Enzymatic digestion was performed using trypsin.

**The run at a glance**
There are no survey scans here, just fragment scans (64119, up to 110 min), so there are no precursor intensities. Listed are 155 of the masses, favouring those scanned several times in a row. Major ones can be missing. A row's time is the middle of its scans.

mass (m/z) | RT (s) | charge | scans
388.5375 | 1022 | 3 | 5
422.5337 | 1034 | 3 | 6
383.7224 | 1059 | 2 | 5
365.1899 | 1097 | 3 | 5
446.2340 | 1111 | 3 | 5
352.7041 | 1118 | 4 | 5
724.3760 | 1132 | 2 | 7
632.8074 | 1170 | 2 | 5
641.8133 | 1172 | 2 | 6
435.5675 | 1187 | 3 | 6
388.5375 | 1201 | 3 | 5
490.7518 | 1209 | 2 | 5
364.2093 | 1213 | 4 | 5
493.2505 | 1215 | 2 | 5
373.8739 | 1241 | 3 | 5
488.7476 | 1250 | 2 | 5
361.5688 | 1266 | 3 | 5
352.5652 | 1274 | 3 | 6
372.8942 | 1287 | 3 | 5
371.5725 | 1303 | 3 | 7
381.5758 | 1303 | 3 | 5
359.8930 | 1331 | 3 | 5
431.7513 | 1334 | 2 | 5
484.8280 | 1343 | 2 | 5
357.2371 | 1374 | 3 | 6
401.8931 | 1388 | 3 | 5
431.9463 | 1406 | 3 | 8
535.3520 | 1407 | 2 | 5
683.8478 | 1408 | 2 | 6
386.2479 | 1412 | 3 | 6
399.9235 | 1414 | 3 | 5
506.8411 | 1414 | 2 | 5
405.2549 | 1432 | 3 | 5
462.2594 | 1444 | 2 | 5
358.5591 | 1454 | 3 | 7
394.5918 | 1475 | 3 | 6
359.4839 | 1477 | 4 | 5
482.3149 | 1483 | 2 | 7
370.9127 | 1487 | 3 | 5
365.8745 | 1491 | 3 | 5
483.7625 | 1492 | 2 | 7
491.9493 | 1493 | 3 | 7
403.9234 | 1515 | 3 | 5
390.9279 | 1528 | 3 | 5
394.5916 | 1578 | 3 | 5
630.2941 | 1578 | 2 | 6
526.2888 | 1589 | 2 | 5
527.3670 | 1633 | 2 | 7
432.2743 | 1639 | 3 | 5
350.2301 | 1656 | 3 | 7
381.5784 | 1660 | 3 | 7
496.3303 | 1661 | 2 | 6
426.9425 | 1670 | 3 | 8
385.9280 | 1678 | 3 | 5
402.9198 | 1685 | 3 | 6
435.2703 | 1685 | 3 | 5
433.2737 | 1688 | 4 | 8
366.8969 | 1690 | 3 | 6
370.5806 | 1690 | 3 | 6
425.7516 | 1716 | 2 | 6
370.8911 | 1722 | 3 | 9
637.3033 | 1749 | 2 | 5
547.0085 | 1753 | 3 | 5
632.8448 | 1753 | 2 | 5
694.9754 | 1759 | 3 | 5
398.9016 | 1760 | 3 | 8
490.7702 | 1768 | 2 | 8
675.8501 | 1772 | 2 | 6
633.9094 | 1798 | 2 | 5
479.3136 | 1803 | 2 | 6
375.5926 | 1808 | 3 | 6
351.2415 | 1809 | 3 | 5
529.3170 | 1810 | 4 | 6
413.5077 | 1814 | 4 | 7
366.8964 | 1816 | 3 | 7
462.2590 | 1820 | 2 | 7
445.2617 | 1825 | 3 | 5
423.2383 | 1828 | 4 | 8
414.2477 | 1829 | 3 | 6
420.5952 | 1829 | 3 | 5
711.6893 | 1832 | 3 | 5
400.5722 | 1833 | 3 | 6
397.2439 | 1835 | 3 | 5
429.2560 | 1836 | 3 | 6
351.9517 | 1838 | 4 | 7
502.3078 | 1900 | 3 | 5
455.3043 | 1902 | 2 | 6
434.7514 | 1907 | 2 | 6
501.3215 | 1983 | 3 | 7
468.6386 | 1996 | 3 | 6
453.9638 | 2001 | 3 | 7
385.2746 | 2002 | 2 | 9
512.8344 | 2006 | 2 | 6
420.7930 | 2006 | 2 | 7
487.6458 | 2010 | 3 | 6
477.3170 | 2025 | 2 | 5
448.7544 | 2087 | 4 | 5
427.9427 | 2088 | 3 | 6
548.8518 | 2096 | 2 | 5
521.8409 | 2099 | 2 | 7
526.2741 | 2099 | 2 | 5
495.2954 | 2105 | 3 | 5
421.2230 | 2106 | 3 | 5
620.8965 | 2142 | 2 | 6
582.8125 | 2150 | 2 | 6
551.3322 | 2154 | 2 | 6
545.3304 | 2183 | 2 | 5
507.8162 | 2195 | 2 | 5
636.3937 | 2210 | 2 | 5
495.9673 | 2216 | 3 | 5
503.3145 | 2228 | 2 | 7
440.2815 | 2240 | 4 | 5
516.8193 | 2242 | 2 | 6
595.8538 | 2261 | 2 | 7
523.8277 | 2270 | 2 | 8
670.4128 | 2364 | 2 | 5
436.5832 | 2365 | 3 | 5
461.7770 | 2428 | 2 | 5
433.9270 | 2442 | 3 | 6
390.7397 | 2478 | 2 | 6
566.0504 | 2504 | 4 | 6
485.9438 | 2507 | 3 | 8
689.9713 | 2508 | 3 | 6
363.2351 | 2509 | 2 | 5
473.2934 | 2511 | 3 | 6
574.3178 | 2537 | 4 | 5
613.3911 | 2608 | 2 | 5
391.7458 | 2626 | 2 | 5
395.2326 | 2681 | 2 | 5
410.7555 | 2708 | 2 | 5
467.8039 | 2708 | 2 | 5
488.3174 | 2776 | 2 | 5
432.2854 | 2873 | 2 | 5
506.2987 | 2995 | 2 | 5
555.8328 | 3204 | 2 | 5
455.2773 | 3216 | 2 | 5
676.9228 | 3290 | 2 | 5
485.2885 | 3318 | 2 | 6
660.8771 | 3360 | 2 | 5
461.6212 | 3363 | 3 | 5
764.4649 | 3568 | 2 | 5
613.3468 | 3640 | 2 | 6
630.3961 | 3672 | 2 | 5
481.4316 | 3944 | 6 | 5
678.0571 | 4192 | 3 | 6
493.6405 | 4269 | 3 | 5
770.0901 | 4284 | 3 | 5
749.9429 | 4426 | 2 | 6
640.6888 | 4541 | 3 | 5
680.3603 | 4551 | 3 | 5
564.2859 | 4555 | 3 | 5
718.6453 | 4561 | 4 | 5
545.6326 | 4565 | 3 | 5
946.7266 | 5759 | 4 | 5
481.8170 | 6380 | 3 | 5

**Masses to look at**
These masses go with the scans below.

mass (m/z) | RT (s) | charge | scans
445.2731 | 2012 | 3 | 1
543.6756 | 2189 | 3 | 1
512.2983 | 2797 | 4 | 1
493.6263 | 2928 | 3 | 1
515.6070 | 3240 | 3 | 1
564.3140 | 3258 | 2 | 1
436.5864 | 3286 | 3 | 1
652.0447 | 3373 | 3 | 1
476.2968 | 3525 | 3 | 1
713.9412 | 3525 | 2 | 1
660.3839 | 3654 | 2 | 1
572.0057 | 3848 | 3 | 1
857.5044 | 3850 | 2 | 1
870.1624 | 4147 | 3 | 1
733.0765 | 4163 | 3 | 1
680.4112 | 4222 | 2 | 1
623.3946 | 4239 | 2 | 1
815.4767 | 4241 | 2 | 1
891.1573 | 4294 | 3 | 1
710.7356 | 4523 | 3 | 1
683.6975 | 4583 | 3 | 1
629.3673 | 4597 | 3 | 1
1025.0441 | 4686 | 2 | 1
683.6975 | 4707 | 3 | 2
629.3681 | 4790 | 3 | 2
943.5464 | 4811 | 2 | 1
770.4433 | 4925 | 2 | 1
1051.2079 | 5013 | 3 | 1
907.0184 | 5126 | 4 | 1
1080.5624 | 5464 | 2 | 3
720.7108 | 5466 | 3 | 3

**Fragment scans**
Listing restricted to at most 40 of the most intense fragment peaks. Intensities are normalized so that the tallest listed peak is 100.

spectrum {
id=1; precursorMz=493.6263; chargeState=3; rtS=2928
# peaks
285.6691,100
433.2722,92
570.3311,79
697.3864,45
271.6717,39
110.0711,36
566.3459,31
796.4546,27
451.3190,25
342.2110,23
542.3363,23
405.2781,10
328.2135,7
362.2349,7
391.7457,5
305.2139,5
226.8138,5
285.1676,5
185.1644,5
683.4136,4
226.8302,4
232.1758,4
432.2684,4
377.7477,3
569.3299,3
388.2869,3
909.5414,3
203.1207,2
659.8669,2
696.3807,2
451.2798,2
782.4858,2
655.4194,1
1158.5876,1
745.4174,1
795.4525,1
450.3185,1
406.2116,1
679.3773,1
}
Leading candidate: (tmtpro)-GAHIVMDK(tmtpro) 0.99
Peaks accounted for:
110.0711 → imm(H)
285.6691 → b(3)²⁺
305.2139 → tag ion
342.2110 → b(4)²⁺
362.2349 → b(1)
391.7457 → b(5)²⁺
405.2781 → a(2)
433.2722 → b(2)
451.3190 → y(1)
542.3363 → a(3)
566.3459 → y(2)
570.3311 → b(3)
655.4194 → a(4)
679.3773 → y(3)-H2O
683.4136 → b(4)
697.3864 → y(3)
782.4858 → b(5)
796.4546 → y(4)
909.5414 → y(5)

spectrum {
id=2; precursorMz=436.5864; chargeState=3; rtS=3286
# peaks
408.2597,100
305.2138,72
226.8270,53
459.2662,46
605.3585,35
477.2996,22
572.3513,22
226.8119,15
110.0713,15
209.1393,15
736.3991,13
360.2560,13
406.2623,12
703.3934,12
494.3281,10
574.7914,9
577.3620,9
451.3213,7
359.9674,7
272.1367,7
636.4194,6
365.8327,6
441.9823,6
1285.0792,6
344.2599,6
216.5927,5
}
Leading candidate: (tmtpro)-TAQMLGINR 0.99
Peaks accounted for:
272.1367 → y(2)-NH3
305.2138 → tag ion
406.2623 → b(1)
459.2662 → y(4)
477.2996 → b(2)
572.3513 → y(5)
577.3620 → a(3)
605.3585 → b(3)
703.3934 → y(6)
736.3991 → b(4)

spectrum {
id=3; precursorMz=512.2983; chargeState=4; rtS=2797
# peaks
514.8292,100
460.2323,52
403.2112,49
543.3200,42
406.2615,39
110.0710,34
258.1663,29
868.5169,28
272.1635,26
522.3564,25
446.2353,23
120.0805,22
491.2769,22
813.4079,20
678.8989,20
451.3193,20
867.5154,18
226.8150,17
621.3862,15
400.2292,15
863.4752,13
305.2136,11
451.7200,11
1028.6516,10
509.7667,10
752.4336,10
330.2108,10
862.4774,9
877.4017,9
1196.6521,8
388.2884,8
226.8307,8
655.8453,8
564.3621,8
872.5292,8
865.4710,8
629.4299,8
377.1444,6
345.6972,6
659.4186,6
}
Leading candidate: (tmtpro)-THFDNVPVK(tmtpro)PQR 0.99
Peaks accounted for:
110.0710 → imm(H)
120.0805 → imm(F)
272.1635 → b(2)²⁺
305.2136 → tag ion
345.6972 → b(3)²⁺
377.1444 → internal-FDN
400.2292 → y(3)
403.2112 → b(4)²⁺
406.2615 → b(1)
451.7200 → b(5)-NH3²⁺
460.2323 → b(5)²⁺
509.7667 → b(6)²⁺
514.8292 → y(6)²⁺
543.3200 → b(2)
564.3621 → y(7)²⁺
621.3862 → y(8)²⁺
629.4299 → internal-PVK(tmtpro)
678.8989 → y(9)²⁺
752.4336 → y(10)²⁺
1028.6516 → y(6)

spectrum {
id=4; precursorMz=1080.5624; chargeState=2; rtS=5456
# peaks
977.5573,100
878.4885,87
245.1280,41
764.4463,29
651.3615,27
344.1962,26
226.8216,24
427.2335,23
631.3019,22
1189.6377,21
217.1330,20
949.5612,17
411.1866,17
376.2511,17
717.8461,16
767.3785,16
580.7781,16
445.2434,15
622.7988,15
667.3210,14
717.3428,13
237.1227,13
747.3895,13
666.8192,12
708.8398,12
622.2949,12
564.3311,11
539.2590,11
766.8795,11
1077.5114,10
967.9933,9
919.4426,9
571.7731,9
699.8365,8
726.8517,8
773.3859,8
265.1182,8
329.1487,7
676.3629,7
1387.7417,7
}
Leading candidate: (tmtpro)-ASTSINVPDPTPFVTYF 0.99
Peaks accounted for:
217.1330 → internal-PF-CO
237.1227 → internal-TY-CO
245.1280 → internal-PF
265.1182 → internal-TY
329.1487 → y(2)
344.1962 → internal-PFV
376.2511 → b(1)
411.1866 → internal-PDPT
445.2434 → internal-TPFV
564.3311 → b(3)
651.3615 → b(4)
764.4463 → b(5)
773.3859 → y(6)
878.4885 → b(6)
949.5612 → a(7)
977.5573 → b(7)
1189.6377 → b(9)
1387.7417 → b(11)

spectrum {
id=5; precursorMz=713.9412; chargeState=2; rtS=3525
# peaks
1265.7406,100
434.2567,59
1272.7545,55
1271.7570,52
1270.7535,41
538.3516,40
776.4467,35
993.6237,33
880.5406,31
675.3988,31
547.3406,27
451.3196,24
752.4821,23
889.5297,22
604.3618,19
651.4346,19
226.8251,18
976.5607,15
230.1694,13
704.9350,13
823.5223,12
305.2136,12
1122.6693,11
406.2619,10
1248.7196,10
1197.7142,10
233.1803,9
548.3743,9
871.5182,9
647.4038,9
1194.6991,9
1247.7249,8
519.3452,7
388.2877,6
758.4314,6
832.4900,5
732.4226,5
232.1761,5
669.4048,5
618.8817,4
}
Leading candidate: (tmtpro)-ELGATLSK(tmtpro) 0.50; or (tmtpro)-EIGATLSK(tmtpro) 0.50
Peaks accounted for under the best match:
305.2136 → tag ion
406.2619 → a(1)
434.2567 → b(1)
451.3196 → y(1)
519.3452 → a(2)
538.3516 → y(2)
547.3406 → b(2)
604.3618 → b(3)
647.4038 → a(4)
651.4346 → y(3)
675.3988 → b(4)
704.9350 → parent-H2O²⁺
752.4821 → y(4)
758.4314 → b(5)-H2O
776.4467 → b(5)
823.5223 → y(5)
871.5182 → b(6)-H2O
880.5406 → y(6)
889.5297 → b(6)
976.5607 → b(7)
993.6237 → y(7)

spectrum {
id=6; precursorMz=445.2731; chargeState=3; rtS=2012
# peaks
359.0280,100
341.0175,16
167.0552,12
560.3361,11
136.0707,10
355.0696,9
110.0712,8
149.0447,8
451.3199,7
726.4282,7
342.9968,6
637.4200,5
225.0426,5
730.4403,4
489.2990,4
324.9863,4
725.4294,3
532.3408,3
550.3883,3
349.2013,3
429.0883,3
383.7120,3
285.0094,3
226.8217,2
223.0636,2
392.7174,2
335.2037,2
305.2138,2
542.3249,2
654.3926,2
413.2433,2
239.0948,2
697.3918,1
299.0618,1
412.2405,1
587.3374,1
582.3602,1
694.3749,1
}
Leading candidate: (tmtpro)-PSAHSVK(tmtpro) 0.99
Peaks accounted for:
110.0712 → imm(H)
305.2138 → tag ion
349.2013 → b(4)²⁺
383.7120 → b(5)-H2O²⁺
392.7174 → b(5)²⁺
451.3199 → y(1)
489.2990 → b(2)
532.3408 → a(3)
542.3249 → b(3)-H2O
550.3883 → y(2)
560.3361 → b(3)
637.4200 → y(3)
697.3918 → b(4)

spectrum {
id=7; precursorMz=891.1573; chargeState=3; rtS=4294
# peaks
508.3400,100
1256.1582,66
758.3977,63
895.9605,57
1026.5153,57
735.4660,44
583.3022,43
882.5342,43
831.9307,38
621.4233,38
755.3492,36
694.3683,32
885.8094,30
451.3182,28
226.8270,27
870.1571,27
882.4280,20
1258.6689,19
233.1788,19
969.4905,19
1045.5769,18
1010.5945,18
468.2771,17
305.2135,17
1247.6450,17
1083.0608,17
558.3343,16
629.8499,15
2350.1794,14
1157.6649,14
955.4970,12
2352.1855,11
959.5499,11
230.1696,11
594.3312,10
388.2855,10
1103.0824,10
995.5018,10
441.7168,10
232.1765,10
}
Leading candidate: unidentified

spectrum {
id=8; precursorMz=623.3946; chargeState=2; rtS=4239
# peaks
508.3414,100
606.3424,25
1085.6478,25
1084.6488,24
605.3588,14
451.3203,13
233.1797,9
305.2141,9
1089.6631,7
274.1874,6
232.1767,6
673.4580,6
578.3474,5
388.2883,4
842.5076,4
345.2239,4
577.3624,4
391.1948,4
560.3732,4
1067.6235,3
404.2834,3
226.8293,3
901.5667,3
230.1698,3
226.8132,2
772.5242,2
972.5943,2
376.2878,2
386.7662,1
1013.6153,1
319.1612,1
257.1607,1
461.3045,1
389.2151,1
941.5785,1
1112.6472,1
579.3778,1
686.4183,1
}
Leading candidate: (tmtpro)-VGVIVEAVR 0.90
Peaks accounted for:
257.1607 → y(2)-NH3
274.1874 → y(2)
305.2141 → tag ion
345.2239 → y(3)
376.2878 → a(1)
404.2834 → b(1)
461.3045 → b(2)
560.3732 → b(3)
673.4580 → b(4)
686.4183 → y(6)
772.5242 → b(5)
842.5076 → y(8)
901.5667 → b(6)

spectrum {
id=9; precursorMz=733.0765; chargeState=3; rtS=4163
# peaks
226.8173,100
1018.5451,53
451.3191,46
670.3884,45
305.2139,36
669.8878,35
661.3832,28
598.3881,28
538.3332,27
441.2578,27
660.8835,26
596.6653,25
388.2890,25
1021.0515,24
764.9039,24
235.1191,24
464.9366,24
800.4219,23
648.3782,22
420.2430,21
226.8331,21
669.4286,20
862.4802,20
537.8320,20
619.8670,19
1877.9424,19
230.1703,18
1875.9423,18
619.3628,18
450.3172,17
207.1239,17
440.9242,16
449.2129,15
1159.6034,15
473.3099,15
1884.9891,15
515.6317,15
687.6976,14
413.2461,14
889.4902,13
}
Leading candidate: (tmtpro)-DK(tmtpro)WMTEEAFK(tmtpro) 0.99
Peaks accounted for:
305.2139 → tag ion
420.2430 → b(1)
451.3191 → y(1)
598.3881 → y(2)
669.4286 → y(3)
764.9039 → b(7)²⁺
800.4219 → b(8)²⁺
889.4902 → y(9)²⁺
1159.6034 → y(7)

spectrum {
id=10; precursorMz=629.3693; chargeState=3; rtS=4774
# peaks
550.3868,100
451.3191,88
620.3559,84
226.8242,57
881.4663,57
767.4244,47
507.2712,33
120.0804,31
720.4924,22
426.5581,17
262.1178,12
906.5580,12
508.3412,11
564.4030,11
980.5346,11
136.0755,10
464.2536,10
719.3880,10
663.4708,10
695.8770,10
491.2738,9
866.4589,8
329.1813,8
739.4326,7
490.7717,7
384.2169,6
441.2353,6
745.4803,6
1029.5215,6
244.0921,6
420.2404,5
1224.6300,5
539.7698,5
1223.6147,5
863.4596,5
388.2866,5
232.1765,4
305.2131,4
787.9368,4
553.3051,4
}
Leading candidate: (tmtpro)-SDLFNVN(deam)AGIVK(tmtpro) 0.95
Peaks accounted for:
120.0804 → imm(F)
244.0921 → internal-N(deam)AG
262.1178 → internal-FN
305.2131 → tag ion
451.3191 → y(1)
507.2712 → b(2)
550.3868 → y(2)
620.3559 → b(3)
663.4708 → y(3)
720.4924 → y(4)
739.4326 → a(4)
767.4244 → b(4)
863.4596 → b(5)-H2O
881.4663 → b(5)
906.5580 → y(6)
980.5346 → b(6)
1223.6147 → b(9)

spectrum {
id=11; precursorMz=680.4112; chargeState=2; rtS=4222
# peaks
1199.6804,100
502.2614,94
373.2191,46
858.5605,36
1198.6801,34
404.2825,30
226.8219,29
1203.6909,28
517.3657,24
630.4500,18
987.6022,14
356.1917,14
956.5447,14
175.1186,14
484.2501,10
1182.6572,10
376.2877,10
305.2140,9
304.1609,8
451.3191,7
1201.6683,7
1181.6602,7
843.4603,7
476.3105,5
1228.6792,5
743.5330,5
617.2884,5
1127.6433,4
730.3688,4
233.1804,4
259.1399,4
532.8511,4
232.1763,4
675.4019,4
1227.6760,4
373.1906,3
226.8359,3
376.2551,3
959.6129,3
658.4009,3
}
Leading candidate: (tmtpro)-VLILDEPTR 0.65; or (tmtpro)-VILLDEPTR 0.35
Peaks accounted for under the best match:
175.1186 → y(1)
259.1399 → y(2)-NH3
305.2140 → tag ion
356.1917 → y(3)-NH3
373.2191 → y(3)
376.2877 → a(1)
404.2825 → b(1)
484.2501 → y(4)-H2O
502.2614 → y(4)
517.3657 → b(2)
617.2884 → y(5)
630.4500 → b(3)
730.3688 → y(6)
743.5330 → b(4)
843.4603 → y(7)
858.5605 → b(5)
956.5447 → y(8)
959.6129 → a(6)
987.6022 → b(6)

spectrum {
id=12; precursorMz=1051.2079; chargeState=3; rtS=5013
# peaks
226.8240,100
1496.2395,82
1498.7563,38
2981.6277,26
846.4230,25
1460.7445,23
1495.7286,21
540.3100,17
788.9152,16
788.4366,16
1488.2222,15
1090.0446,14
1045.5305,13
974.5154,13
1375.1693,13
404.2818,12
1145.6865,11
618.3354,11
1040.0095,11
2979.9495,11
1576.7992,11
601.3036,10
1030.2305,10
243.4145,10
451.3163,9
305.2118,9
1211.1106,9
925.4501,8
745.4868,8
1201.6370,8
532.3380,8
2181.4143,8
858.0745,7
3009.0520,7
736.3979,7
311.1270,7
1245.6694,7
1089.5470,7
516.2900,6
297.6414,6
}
Leading candidate: (tmtpro)-VYELNRVPEGDDASTGAVWGLPQAFR 0.90
Peaks accounted for:
305.2118 → tag ion
404.2818 → b(1)
540.3100 → b(6)²⁺
601.3036 → y(5)-NH3
618.3354 → y(5)
788.4366 → y(7)
788.9152 → b(11)²⁺
846.4230 → b(12)²⁺
925.4501 → b(14)²⁺
974.5154 → y(8)
1040.0095 → b(17)²⁺
1045.5305 → parent-NH3³⁺
1089.5470 → b(18)²⁺
1090.0446 → b(18)²⁺+i
1201.6370 → y(11)
1211.1106 → b(20)²⁺
1460.7445 → y(14)
1576.7992 → b(11)

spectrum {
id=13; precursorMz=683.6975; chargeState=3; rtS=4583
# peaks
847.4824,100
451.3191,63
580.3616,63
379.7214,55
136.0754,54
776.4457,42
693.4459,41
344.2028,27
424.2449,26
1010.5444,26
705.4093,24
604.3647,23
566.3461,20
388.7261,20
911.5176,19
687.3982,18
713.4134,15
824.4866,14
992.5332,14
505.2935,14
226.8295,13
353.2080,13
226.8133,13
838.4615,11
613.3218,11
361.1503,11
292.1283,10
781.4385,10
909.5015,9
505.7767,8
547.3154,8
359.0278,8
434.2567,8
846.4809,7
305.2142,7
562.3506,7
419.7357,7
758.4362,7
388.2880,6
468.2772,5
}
Leading candidate: (tmtpro)-YVDVGATYYFN(deam)K(tmtpro) 0.99
Peaks accounted for:
136.0754 → imm(Y)
305.2142 → tag ion
451.3191 → y(1)
468.2772 → b(1)
566.3461 → y(2)
713.4134 → y(3)
781.4385 → b(4)
838.4615 → b(5)
909.5015 → b(6)
992.5332 → b(7)-H2O
1010.5444 → b(7)

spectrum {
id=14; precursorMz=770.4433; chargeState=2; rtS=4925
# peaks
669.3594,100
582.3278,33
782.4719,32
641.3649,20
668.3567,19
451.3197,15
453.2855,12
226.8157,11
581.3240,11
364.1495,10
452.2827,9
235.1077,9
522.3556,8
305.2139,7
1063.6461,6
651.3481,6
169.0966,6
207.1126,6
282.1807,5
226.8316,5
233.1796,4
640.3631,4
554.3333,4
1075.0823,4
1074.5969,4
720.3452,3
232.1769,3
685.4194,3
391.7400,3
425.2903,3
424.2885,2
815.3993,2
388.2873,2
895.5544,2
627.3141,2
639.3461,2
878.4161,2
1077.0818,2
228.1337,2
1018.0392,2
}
Leading candidate: SFELPALPYAK(tmtpro) 0.99
Peaks accounted for:
207.1126 → a(2)
235.1077 → b(2)
282.1807 → internal-LPA
305.2139 → tag ion
364.1495 → b(3)
451.3197 → y(1)
522.3556 → y(2)
627.3141 → b(6)-H2O
685.4194 → y(3)
782.4719 → y(4)
895.5544 → y(5)
1063.6461 → y(7)

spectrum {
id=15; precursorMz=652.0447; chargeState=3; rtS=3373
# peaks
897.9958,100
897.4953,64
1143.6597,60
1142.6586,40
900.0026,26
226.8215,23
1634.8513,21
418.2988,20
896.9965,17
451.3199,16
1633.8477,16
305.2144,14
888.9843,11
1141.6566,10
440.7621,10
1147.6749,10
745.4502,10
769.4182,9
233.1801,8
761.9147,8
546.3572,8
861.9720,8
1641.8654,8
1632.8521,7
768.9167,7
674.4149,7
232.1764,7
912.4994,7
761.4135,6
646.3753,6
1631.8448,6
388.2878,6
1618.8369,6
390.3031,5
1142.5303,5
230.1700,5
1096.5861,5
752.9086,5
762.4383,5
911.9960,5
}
Leading candidate: (tmtpro)-LQQALSETGRDK(tmtpro) 0.99
Peaks accounted for:
305.2144 → tag ion
390.3031 → a(1)
418.2988 → b(1)
440.7621 → y(5)²⁺
451.3199 → y(1)
546.3572 → b(2)
646.3753 → parent-NH3³⁺
674.4149 → b(3)
745.4502 → b(4)
762.4383 → y(4)-NH3
768.9167 → y(11)²⁺
769.4182 → y(11)²⁺+i
1096.5861 → y(7)

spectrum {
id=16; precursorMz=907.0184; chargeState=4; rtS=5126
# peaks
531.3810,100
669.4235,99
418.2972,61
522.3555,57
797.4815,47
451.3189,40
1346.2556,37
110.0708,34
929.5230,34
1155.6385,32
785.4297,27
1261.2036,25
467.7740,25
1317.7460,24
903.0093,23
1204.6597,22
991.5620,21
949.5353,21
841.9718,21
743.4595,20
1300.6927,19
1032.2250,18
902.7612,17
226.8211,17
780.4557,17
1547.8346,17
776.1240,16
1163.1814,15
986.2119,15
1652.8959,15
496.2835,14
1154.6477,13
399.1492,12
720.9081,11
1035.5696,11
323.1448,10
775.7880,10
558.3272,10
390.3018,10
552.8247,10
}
Leading candidate: (tmtpro)-LIPDGELEEPLIIRPTSETIIGHQFAK(tmtpro) 0.99
Peaks accounted for:
110.0708 → imm(H)
323.1448 → internal-GHQ
390.3018 → a(1)
399.1492 → internal-PDGE
418.2972 → b(1)
451.3189 → y(1)
467.7740 → y(5)²⁺
496.2835 → y(6)²⁺
522.3555 → y(2)
531.3810 → b(2)
552.8247 → y(7)²⁺
669.4235 → y(3)
743.4595 → b(4)
775.7880 → y(18)³⁺
776.1240 → y(18)³⁺+i
780.4557 → y(4)-NH3
797.4815 → y(4)
902.7612 → parent-NH3⁴⁺
903.0093 → parent-NH3⁴⁺+i
929.5230 → b(6)
986.2119 → b(24)³⁺
991.5620 → y(6)
1032.2250 → y(25)³⁺
1163.1814 → y(18)²⁺
1204.6597 → b(19)²⁺
1261.2036 → b(20)²⁺
1300.6927 → b(9)
1317.7460 → b(21)²⁺
1346.2556 → b(22)²⁺
1547.8346 → y(25)²⁺

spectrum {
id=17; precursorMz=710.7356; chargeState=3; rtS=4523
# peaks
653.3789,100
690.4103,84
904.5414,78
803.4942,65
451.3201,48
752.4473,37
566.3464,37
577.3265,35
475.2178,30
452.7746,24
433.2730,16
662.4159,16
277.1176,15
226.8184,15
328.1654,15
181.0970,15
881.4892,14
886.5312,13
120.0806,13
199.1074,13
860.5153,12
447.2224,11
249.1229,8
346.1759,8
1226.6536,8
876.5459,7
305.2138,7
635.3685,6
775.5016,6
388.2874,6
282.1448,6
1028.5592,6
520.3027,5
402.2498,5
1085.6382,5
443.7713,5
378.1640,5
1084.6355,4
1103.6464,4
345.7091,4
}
Leading candidate: (tmtpro)-QSGLLTPTFEVSDK(tmtpro) 0.99
Peaks accounted for:
120.0806 → imm(F)
181.0970 → internal-TP-H2O
199.1074 → internal-TP
249.1229 → internal-TF
277.1176 → internal-FE
305.2138 → tag ion
328.1654 → internal-PTF-H2O
346.1759 → internal-PTF
378.1640 → internal-TFE
433.2730 → b(1)
447.2224 → internal-TPTF
451.3201 → y(1)
475.2178 → internal-PTFE
520.3027 → b(2)
566.3464 → y(2)
577.3265 → b(3)
635.3685 → y(3)-H2O
653.3789 → y(3)
662.4159 → a(4)
690.4103 → b(4)
752.4473 → y(4)
775.5016 → a(5)
803.4942 → b(5)
876.5459 → a(6)
881.4892 → y(5)
886.5312 → b(6)-H2O
904.5414 → b(6)
1028.5592 → y(6)
1084.6355 → b(8)-H2O
1085.6382 → b(8)-H2O+i
1226.6536 → y(8)

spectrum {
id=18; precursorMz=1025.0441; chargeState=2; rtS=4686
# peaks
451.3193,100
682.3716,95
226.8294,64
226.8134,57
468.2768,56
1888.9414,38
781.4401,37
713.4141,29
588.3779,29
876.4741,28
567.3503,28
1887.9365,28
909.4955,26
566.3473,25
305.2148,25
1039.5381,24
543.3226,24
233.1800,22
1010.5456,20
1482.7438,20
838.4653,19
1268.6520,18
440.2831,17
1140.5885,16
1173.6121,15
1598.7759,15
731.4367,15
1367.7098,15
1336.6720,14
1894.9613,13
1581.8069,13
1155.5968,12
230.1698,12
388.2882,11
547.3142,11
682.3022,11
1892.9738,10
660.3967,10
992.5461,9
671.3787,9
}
Same neutral mass as scan 13, in a different charge state, but 2 min later. Recurring here: that scan's b(1), b(4), b(5), b(6), b(7), y(1), y(2) and y(3).
Leading candidate: (tmtpro)-YVDVGATYYFN(deam)K(tmtpro) 0.99
Peaks accounted for:
305.2148 → tag ion
440.2831 → a(1)
451.3193 → y(1)
468.2768 → b(1)
566.3473 → y(2)
567.3503 → b(2)
682.3716 → b(3)
713.4141 → y(3)
781.4401 → b(4)
838.4653 → b(5)
876.4741 → y(4)
909.4955 → b(6)
992.5461 → b(7)-H2O
1010.5456 → b(7)
1039.5381 → y(5)
1140.5885 → y(6)
1155.5968 → b(8)-H2O
1173.6121 → b(8)
1268.6520 → y(8)
1336.6720 → b(9)
1367.7098 → y(9)
1482.7438 → y(10)
1581.8069 → y(11)
1598.7759 → b(11)

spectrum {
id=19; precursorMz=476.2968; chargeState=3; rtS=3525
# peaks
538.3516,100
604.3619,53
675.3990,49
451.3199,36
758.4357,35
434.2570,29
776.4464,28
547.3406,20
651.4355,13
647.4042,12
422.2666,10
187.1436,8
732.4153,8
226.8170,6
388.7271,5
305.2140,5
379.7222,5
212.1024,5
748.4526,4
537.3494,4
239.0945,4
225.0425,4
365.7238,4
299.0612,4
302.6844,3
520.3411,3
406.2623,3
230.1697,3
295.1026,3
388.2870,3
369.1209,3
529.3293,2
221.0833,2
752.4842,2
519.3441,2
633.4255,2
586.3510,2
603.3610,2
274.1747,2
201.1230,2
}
Leading candidate: (tmtpro)-ELGATLSK(tmtpro) 0.50; or (tmtpro)-EIGATLSK(tmtpro) 0.50
Peaks accounted for under the best match:
201.1230 → internal-LS
305.2140 → tag ion
406.2623 → a(1)
434.2570 → b(1)
451.3199 → y(1)
519.3441 → a(2)
520.3411 → y(2)-H2O
529.3293 → b(2)-H2O
538.3516 → y(2)
547.3406 → b(2)
586.3510 → b(3)-H2O
604.3619 → b(3)
633.4255 → y(3)-H2O
647.4042 → a(4)
651.4355 → y(3)
675.3990 → b(4)
748.4526 → a(5)
752.4842 → y(4)
758.4357 → b(5)-H2O
776.4464 → b(5)

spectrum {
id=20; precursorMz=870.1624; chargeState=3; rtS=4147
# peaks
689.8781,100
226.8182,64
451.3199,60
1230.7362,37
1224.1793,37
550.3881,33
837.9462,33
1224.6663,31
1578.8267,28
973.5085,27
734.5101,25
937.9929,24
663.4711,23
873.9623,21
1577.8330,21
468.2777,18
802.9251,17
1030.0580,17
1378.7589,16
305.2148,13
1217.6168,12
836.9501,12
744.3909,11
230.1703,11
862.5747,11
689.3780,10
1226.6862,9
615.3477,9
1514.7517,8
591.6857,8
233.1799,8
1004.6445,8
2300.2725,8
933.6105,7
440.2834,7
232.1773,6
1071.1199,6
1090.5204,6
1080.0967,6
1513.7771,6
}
Leading candidate: (tmtpro)-YFESK(tmtpro)DPEAAQALVK(tmtpro) 0.99
Peaks accounted for:
305.2148 → tag ion
440.2834 → a(1)
451.3199 → y(1)
468.2777 → b(1)
550.3881 → y(2)
615.3477 → b(2)
663.4711 → y(3)
689.8781 → b(6)²⁺
734.5101 → y(4)
744.3909 → b(3)
802.9251 → b(8)²⁺
862.5747 → y(5)
873.9623 → b(10)²⁺
933.6105 → y(6)
937.9929 → b(11)²⁺
973.5085 → b(12)²⁺
1004.6445 → y(7)
1030.0580 → b(13)²⁺
1071.1199 → y(14)²⁺
1230.7362 → y(9)
1378.7589 → b(6)

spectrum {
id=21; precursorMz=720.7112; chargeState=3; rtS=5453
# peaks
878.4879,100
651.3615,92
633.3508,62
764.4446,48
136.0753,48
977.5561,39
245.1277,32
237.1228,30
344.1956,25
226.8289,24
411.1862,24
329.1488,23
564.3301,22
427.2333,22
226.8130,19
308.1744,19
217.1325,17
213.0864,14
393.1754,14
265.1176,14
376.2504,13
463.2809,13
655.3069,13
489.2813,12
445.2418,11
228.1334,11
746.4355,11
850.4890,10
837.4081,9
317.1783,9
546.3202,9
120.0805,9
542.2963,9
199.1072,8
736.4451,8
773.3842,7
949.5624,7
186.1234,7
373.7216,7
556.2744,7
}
Same neutral mass as scan 4, at another charge and at about the same time. Shared peaks include scan 4's b(1), b(3), b(4), b(5), b(6), b(7), y(2) and y(6).
Leading candidate: (tmtpro)-ASTSINVPDPTPFVTYF 0.99
Peaks accounted for:
120.0805 → imm(F)
136.0753 → imm(Y)
199.1072 → internal-PT
213.0864 → internal-PD
217.1325 → internal-PF-CO
228.1334 → internal-IN
237.1228 → internal-TY-CO
245.1277 → internal-PF
265.1176 → internal-TY
329.1488 → y(2)
344.1956 → internal-PFV
376.2504 → b(1)
411.1862 → internal-PDPT
445.2418 → internal-TPFV
463.2809 → b(2)
542.2963 → internal-PTPFV
546.3202 → b(3)-H2O
564.3301 → b(3)
633.3508 → b(4)-H2O
651.3615 → b(4)
655.3069 → internal-PDPTPF
736.4451 → a(5)
746.4355 → b(5)-H2O
764.4446 → b(5)
773.3842 → y(6)
850.4890 → a(6)
878.4879 → b(6)
949.5624 → a(7)
977.5561 → b(7)

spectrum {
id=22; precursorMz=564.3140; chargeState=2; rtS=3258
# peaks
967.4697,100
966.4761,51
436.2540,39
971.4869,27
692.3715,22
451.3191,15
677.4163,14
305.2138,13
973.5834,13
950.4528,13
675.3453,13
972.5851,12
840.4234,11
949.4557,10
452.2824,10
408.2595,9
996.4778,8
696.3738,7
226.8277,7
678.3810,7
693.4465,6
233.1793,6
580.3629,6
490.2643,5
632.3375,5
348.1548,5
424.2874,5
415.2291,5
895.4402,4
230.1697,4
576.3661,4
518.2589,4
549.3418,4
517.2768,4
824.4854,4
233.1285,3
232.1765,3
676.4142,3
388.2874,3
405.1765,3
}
Leading candidate: (tmtpro)-MPYSGLR 0.95
Peaks accounted for:
305.2138 → tag ion
348.1548 → internal-PYS
405.1765 → internal-PYSG
408.2595 → a(1)
415.2291 → y(4)-NH3
436.2540 → b(1)
518.2589 → internal-PYSGL
675.3453 → y(6)-NH3
692.3715 → y(6)
696.3738 → b(3)
840.4234 → b(5)

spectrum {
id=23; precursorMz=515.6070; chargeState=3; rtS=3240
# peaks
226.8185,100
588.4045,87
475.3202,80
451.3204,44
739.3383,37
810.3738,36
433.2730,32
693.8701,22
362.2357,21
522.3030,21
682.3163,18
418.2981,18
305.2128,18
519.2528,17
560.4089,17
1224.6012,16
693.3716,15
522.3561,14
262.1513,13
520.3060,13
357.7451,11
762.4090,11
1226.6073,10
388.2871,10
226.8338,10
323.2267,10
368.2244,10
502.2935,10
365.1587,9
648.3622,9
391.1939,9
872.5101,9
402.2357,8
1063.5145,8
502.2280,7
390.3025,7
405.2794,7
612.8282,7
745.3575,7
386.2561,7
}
Leading candidate: (tmtpro)-LGLM(ox)AGYQESR 0.99
Peaks accounted for:
262.1513 → y(2)
305.2128 → tag ion
390.3025 → a(1)
391.1939 → y(3)
418.2981 → b(1)
475.3202 → b(2)
502.2280 → y(4)-NH3
519.2528 → y(4)
560.4089 → a(3)
588.4045 → b(3)
682.3163 → y(5)
739.3383 → y(6)
810.3738 → y(7)
1063.5145 → y(10)-CH4SO

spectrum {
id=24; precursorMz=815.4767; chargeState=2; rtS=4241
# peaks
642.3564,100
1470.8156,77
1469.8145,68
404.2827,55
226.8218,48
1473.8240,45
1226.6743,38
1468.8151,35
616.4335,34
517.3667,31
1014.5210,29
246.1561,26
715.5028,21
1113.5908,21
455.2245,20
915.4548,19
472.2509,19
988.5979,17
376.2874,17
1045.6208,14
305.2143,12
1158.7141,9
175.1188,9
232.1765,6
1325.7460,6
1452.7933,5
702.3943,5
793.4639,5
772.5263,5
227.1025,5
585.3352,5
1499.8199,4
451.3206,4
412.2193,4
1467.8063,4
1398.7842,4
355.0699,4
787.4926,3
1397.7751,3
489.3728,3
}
Leading candidate: (tmtpro)-VLVVGTDGIPEAR 0.99
Peaks accounted for:
175.1188 → y(1)
227.1025 → internal-PE
246.1561 → y(2)
305.2143 → tag ion
376.2874 → a(1)
404.2827 → b(1)
455.2245 → y(4)-NH3
472.2509 → y(4)
489.3728 → a(2)
517.3667 → b(2)
585.3352 → y(5)
616.4335 → b(3)
642.3564 → y(6)
715.5028 → b(4)
772.5263 → b(5)
915.4548 → y(9)
988.5979 → b(7)
1014.5210 → y(10)
1045.6208 → b(8)
1113.5908 → y(11)
1158.7141 → b(9)
1226.6743 → y(12)

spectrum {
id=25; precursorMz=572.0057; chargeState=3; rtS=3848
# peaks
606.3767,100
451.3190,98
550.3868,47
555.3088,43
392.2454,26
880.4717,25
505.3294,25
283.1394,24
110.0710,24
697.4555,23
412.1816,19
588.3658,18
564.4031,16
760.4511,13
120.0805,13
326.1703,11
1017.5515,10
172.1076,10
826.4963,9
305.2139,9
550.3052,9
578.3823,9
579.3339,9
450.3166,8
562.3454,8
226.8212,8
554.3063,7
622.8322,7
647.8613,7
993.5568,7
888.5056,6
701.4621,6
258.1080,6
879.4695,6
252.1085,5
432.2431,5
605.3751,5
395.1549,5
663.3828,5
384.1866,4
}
Leading candidate: (tmtpro)-SLTPGQEFVK(tmtpro) 0.99
Peaks accounted for:
120.0805 → imm(F)
258.1080 → internal-QE
283.1394 → internal-PGQ
305.2139 → tag ion
384.1866 → internal-TPGQ
392.2454 → b(1)
412.1816 → internal-PGQE
451.3190 → y(1)
505.3294 → b(2)
550.3868 → y(2)
578.3823 → a(3)
588.3658 → b(3)-H2O
606.3767 → b(3)
697.4555 → y(3)
760.4511 → b(5)
826.4963 → y(4)
888.5056 → b(6)
1017.5515 → b(7)

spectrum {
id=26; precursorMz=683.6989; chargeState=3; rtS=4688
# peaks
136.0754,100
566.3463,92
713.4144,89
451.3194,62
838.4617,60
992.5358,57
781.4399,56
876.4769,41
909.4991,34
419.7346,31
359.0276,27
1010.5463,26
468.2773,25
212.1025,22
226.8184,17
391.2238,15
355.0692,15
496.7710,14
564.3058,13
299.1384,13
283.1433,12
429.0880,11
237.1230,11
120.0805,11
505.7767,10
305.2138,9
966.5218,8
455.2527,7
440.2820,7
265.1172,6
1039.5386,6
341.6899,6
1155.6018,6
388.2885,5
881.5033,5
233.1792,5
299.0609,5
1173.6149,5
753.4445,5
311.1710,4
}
Same neutral mass as scan 18, in a different charge state and at about the same time. The peaks in common include scan 18's b(6), b(7), b(8), y(1), y(2), y(3), y(4) and y(5).
Leading candidate: (tmtpro)-YVDVGATYYFN(deam)K(tmtpro) 0.99
Peaks accounted for:
120.0805 → imm(F)
136.0754 → imm(Y)
237.1230 → internal-TY-CO
265.1172 → internal-TY
305.2138 → tag ion
440.2820 → a(1)
451.3194 → y(1)
468.2773 → b(1)
566.3463 → y(2)
713.4144 → y(3)
753.4445 → a(4)
781.4399 → b(4)
838.4617 → b(5)
876.4769 → y(4)
881.5033 → a(6)
909.4991 → b(6)
992.5358 → b(7)-H2O
1010.5463 → b(7)
1039.5386 → y(5)
1155.6018 → b(8)-H2O
1173.6149 → b(8)

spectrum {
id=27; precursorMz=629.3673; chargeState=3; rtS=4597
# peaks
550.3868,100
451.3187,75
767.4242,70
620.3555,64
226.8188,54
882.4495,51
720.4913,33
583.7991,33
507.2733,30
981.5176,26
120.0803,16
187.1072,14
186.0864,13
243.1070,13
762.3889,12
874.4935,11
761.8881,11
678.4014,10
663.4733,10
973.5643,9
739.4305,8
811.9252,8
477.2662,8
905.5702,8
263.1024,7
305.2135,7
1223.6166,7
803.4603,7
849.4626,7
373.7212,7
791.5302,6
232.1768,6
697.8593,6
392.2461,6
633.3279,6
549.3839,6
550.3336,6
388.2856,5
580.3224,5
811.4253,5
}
The same precursor as scan 10, but 3 min earlier. A modification may sit on another residue here, which would move the fragments between the two sites. Recurring here: that scan's b(2), b(3), b(4), b(9), y(1), y(2), y(3) and y(4).
Leading candidate: (tmtpro)-SDLFN(deam)VNAGIVK(tmtpro) 0.99
Peaks accounted for:
120.0803 → imm(F)
186.0864 → internal-NA
243.1070 → internal-NAG
263.1024 → internal-FN(deam)
305.2135 → tag ion
392.2461 → b(1)
451.3187 → y(1)
507.2733 → b(2)
550.3868 → y(2)
620.3555 → b(3)
663.4733 → y(3)
720.4913 → y(4)
739.4305 → a(4)
767.4242 → b(4)
791.5302 → y(5)
882.4495 → b(5)
905.5702 → y(6)
981.5176 → b(6)
1223.6166 → b(9)

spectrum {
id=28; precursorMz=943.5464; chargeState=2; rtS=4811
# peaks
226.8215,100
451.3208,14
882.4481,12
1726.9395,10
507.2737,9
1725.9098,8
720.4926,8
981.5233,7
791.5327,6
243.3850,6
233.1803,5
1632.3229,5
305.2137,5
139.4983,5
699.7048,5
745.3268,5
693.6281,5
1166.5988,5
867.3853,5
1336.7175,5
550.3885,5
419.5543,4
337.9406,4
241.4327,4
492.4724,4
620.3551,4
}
The same neutral mass as scan 27, in a different charge state, but 4 min later. Shared peaks include scan 27's b(2), b(3), b(5), b(6), y(1), y(2), y(4) and y(5).
Leading candidate: (tmtpro)-SDLFN(deam)VNAGIVK(tmtpro) 0.95
Peaks accounted for:
305.2137 → tag ion
451.3208 → y(1)
507.2737 → b(2)
550.3885 → y(2)
620.3551 → b(3)
720.4926 → y(4)
791.5327 → y(5)
882.4481 → b(5)
981.5233 → b(6)
1166.5988 → b(8)
1336.7175 → b(10)

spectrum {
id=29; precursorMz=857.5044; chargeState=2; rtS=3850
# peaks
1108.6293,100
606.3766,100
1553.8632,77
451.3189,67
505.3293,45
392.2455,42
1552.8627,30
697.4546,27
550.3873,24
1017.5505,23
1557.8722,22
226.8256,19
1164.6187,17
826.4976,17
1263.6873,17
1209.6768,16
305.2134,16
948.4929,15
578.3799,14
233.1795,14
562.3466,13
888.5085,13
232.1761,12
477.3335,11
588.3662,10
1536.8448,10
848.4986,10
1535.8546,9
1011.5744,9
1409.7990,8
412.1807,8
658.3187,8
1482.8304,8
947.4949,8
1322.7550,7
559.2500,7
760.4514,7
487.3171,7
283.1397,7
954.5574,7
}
The same neutral mass as scan 25, in a different charge state and at about the same time. Recurring here: that scan's b(3), b(5), b(6), b(7), y(1), y(2), y(3) and y(4).
Leading candidate: (tmtpro)-SLTPGQEFVK(tmtpro) 0.99
Peaks accounted for:
283.1397 → internal-PGQ
305.2134 → tag ion
392.2455 → b(1)
412.1807 → internal-PGQE
451.3189 → y(1)
477.3335 → a(2)
487.3171 → b(2)-H2O
505.3293 → b(2)
550.3873 → y(2)
559.2500 → internal-PGQEF
578.3799 → a(3)
588.3662 → b(3)-H2O
606.3766 → b(3)
658.3187 → internal-PGQEFV
697.4546 → y(3)
760.4514 → b(5)
826.4976 → y(4)
848.4986 → parent-H2O²⁺
888.5085 → b(6)
954.5574 → y(5)
1011.5744 → y(6)
1017.5505 → b(7)
1108.6293 → y(7)
1164.6187 → b(8)
1209.6768 → y(8)
1263.6873 → b(9)
1322.7550 → y(9)

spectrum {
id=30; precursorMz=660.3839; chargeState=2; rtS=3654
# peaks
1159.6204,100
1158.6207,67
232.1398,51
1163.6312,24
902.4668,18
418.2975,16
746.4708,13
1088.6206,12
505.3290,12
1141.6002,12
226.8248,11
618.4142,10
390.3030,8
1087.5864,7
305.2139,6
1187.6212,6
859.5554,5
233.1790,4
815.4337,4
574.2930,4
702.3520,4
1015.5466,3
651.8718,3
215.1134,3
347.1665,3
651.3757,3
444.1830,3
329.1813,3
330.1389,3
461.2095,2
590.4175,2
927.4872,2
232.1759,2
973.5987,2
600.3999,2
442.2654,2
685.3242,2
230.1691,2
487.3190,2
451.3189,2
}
Leading candidate: (tmtpro)-ISIQLNDGR 0.99
Peaks accounted for:
215.1134 → y(2)-NH3
232.1398 → y(2)
305.2139 → tag ion
329.1813 → internal-SIQ
330.1389 → y(3)-NH3
347.1665 → y(3)
390.3030 → a(1)
418.2975 → b(1)
442.2654 → internal-SIQL
444.1830 → y(4)-NH3
461.2095 → y(4)
487.3190 → b(2)-H2O
505.3290 → b(2)
574.2930 → y(5)
590.4175 → a(3)
600.3999 → b(3)-H2O
618.4142 → b(3)
651.3757 → parent-H2O²⁺
651.8718 → parent-NH3²⁺
685.3242 → y(6)-NH3
702.3520 → y(6)
746.4708 → b(4)
815.4337 → y(7)
859.5554 → b(5)
902.4668 → y(8)
973.5987 → b(6)
1088.6206 → b(7)

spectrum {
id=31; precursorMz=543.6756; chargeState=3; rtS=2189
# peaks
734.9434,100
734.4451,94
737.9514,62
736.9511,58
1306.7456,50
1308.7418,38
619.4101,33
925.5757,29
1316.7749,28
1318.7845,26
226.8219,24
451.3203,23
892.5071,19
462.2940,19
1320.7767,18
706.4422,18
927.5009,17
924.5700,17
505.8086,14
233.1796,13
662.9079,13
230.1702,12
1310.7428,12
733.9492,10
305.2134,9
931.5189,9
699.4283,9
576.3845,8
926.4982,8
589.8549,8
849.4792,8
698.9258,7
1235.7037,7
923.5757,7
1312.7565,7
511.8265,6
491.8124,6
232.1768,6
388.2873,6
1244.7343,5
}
Leading candidate: (tmtpro)-K(tmtpro)GESPAK(tmtpro) 0.98
Peaks accounted for:
305.2134 → tag ion
451.3203 → y(1)
462.2940 → b(3)²⁺
505.8086 → b(4)²⁺
589.8549 → b(6)²⁺
619.4101 → y(3)
706.4422 → y(4)
892.5071 → y(6)
923.5757 → b(3)

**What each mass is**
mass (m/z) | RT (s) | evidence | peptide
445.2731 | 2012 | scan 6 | (tmtpro)-PSAHSVK(tmtpro)
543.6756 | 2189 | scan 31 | (tmtpro)-K(tmtpro)GESPAK(tmtpro)
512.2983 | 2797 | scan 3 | (tmtpro)-THFDNVPVK(tmtpro)PQR
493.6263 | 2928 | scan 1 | (tmtpro)-GAHIVMDK(tmtpro)
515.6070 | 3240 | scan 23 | (tmtpro)-LGLM(ox)AGYQESR
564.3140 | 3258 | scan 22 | (tmtpro)-MPYSGLR
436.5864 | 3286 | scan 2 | (tmtpro)-TAQMLGINR
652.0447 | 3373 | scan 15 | (tmtpro)-LQQALSETGRDK(tmtpro)
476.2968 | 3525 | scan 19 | (tmtpro)-ELGATLSK(tmtpro) (I or L uncertain)
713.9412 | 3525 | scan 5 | (tmtpro)-ELGATLSK(tmtpro) (I or L uncertain)
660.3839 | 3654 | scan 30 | (tmtpro)-ISIQLNDGR
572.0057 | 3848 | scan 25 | (tmtpro)-SLTPGQEFVK(tmtpro)
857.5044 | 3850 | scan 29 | (tmtpro)-SLTPGQEFVK(tmtpro)
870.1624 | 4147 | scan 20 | (tmtpro)-YFESK(tmtpro)DPEAAQALVK(tmtpro)
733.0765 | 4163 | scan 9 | (tmtpro)-DK(tmtpro)WMTEEAFK(tmtpro)
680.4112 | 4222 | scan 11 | (tmtpro)-VLILDEPTR (I or L uncertain)
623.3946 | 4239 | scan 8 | (tmtpro)-VGVIVEAVR
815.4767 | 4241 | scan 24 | (tmtpro)-VLVVGTDGIPEAR
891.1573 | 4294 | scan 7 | unknown
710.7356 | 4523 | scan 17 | (tmtpro)-QSGLLTPTFEVSDK(tmtpro)
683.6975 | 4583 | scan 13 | (tmtpro)-YVDVGATYYFN(deam)K(tmtpro)
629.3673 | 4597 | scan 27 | (tmtpro)-SDLFN(deam)VNAGIVK(tmtpro)
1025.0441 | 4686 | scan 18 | (tmtpro)-YVDVGATYYFN(deam)K(tmtpro)
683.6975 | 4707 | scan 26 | (tmtpro)-YVDVGATYYFN(deam)K(tmtpro)
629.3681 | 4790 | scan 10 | (tmtpro)-SDLFNVN(deam)AGIVK(tmtpro)
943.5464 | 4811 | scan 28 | (tmtpro)-SDLFN(deam)VNAGIVK(tmtpro)
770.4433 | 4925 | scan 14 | SFELPALPYAK(tmtpro)
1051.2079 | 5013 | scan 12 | (tmtpro)-VYELNRVPEGDDASTGAVWGLPQAFR
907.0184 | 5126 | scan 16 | (tmtpro)-LIPDGELEEPLIIRPTSETIIGHQFAK(tmtpro)
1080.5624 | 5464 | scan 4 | (tmtpro)-ASTSINVPDPTPFVTYF
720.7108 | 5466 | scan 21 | (tmtpro)-ASTSINVPDPTPFVTYF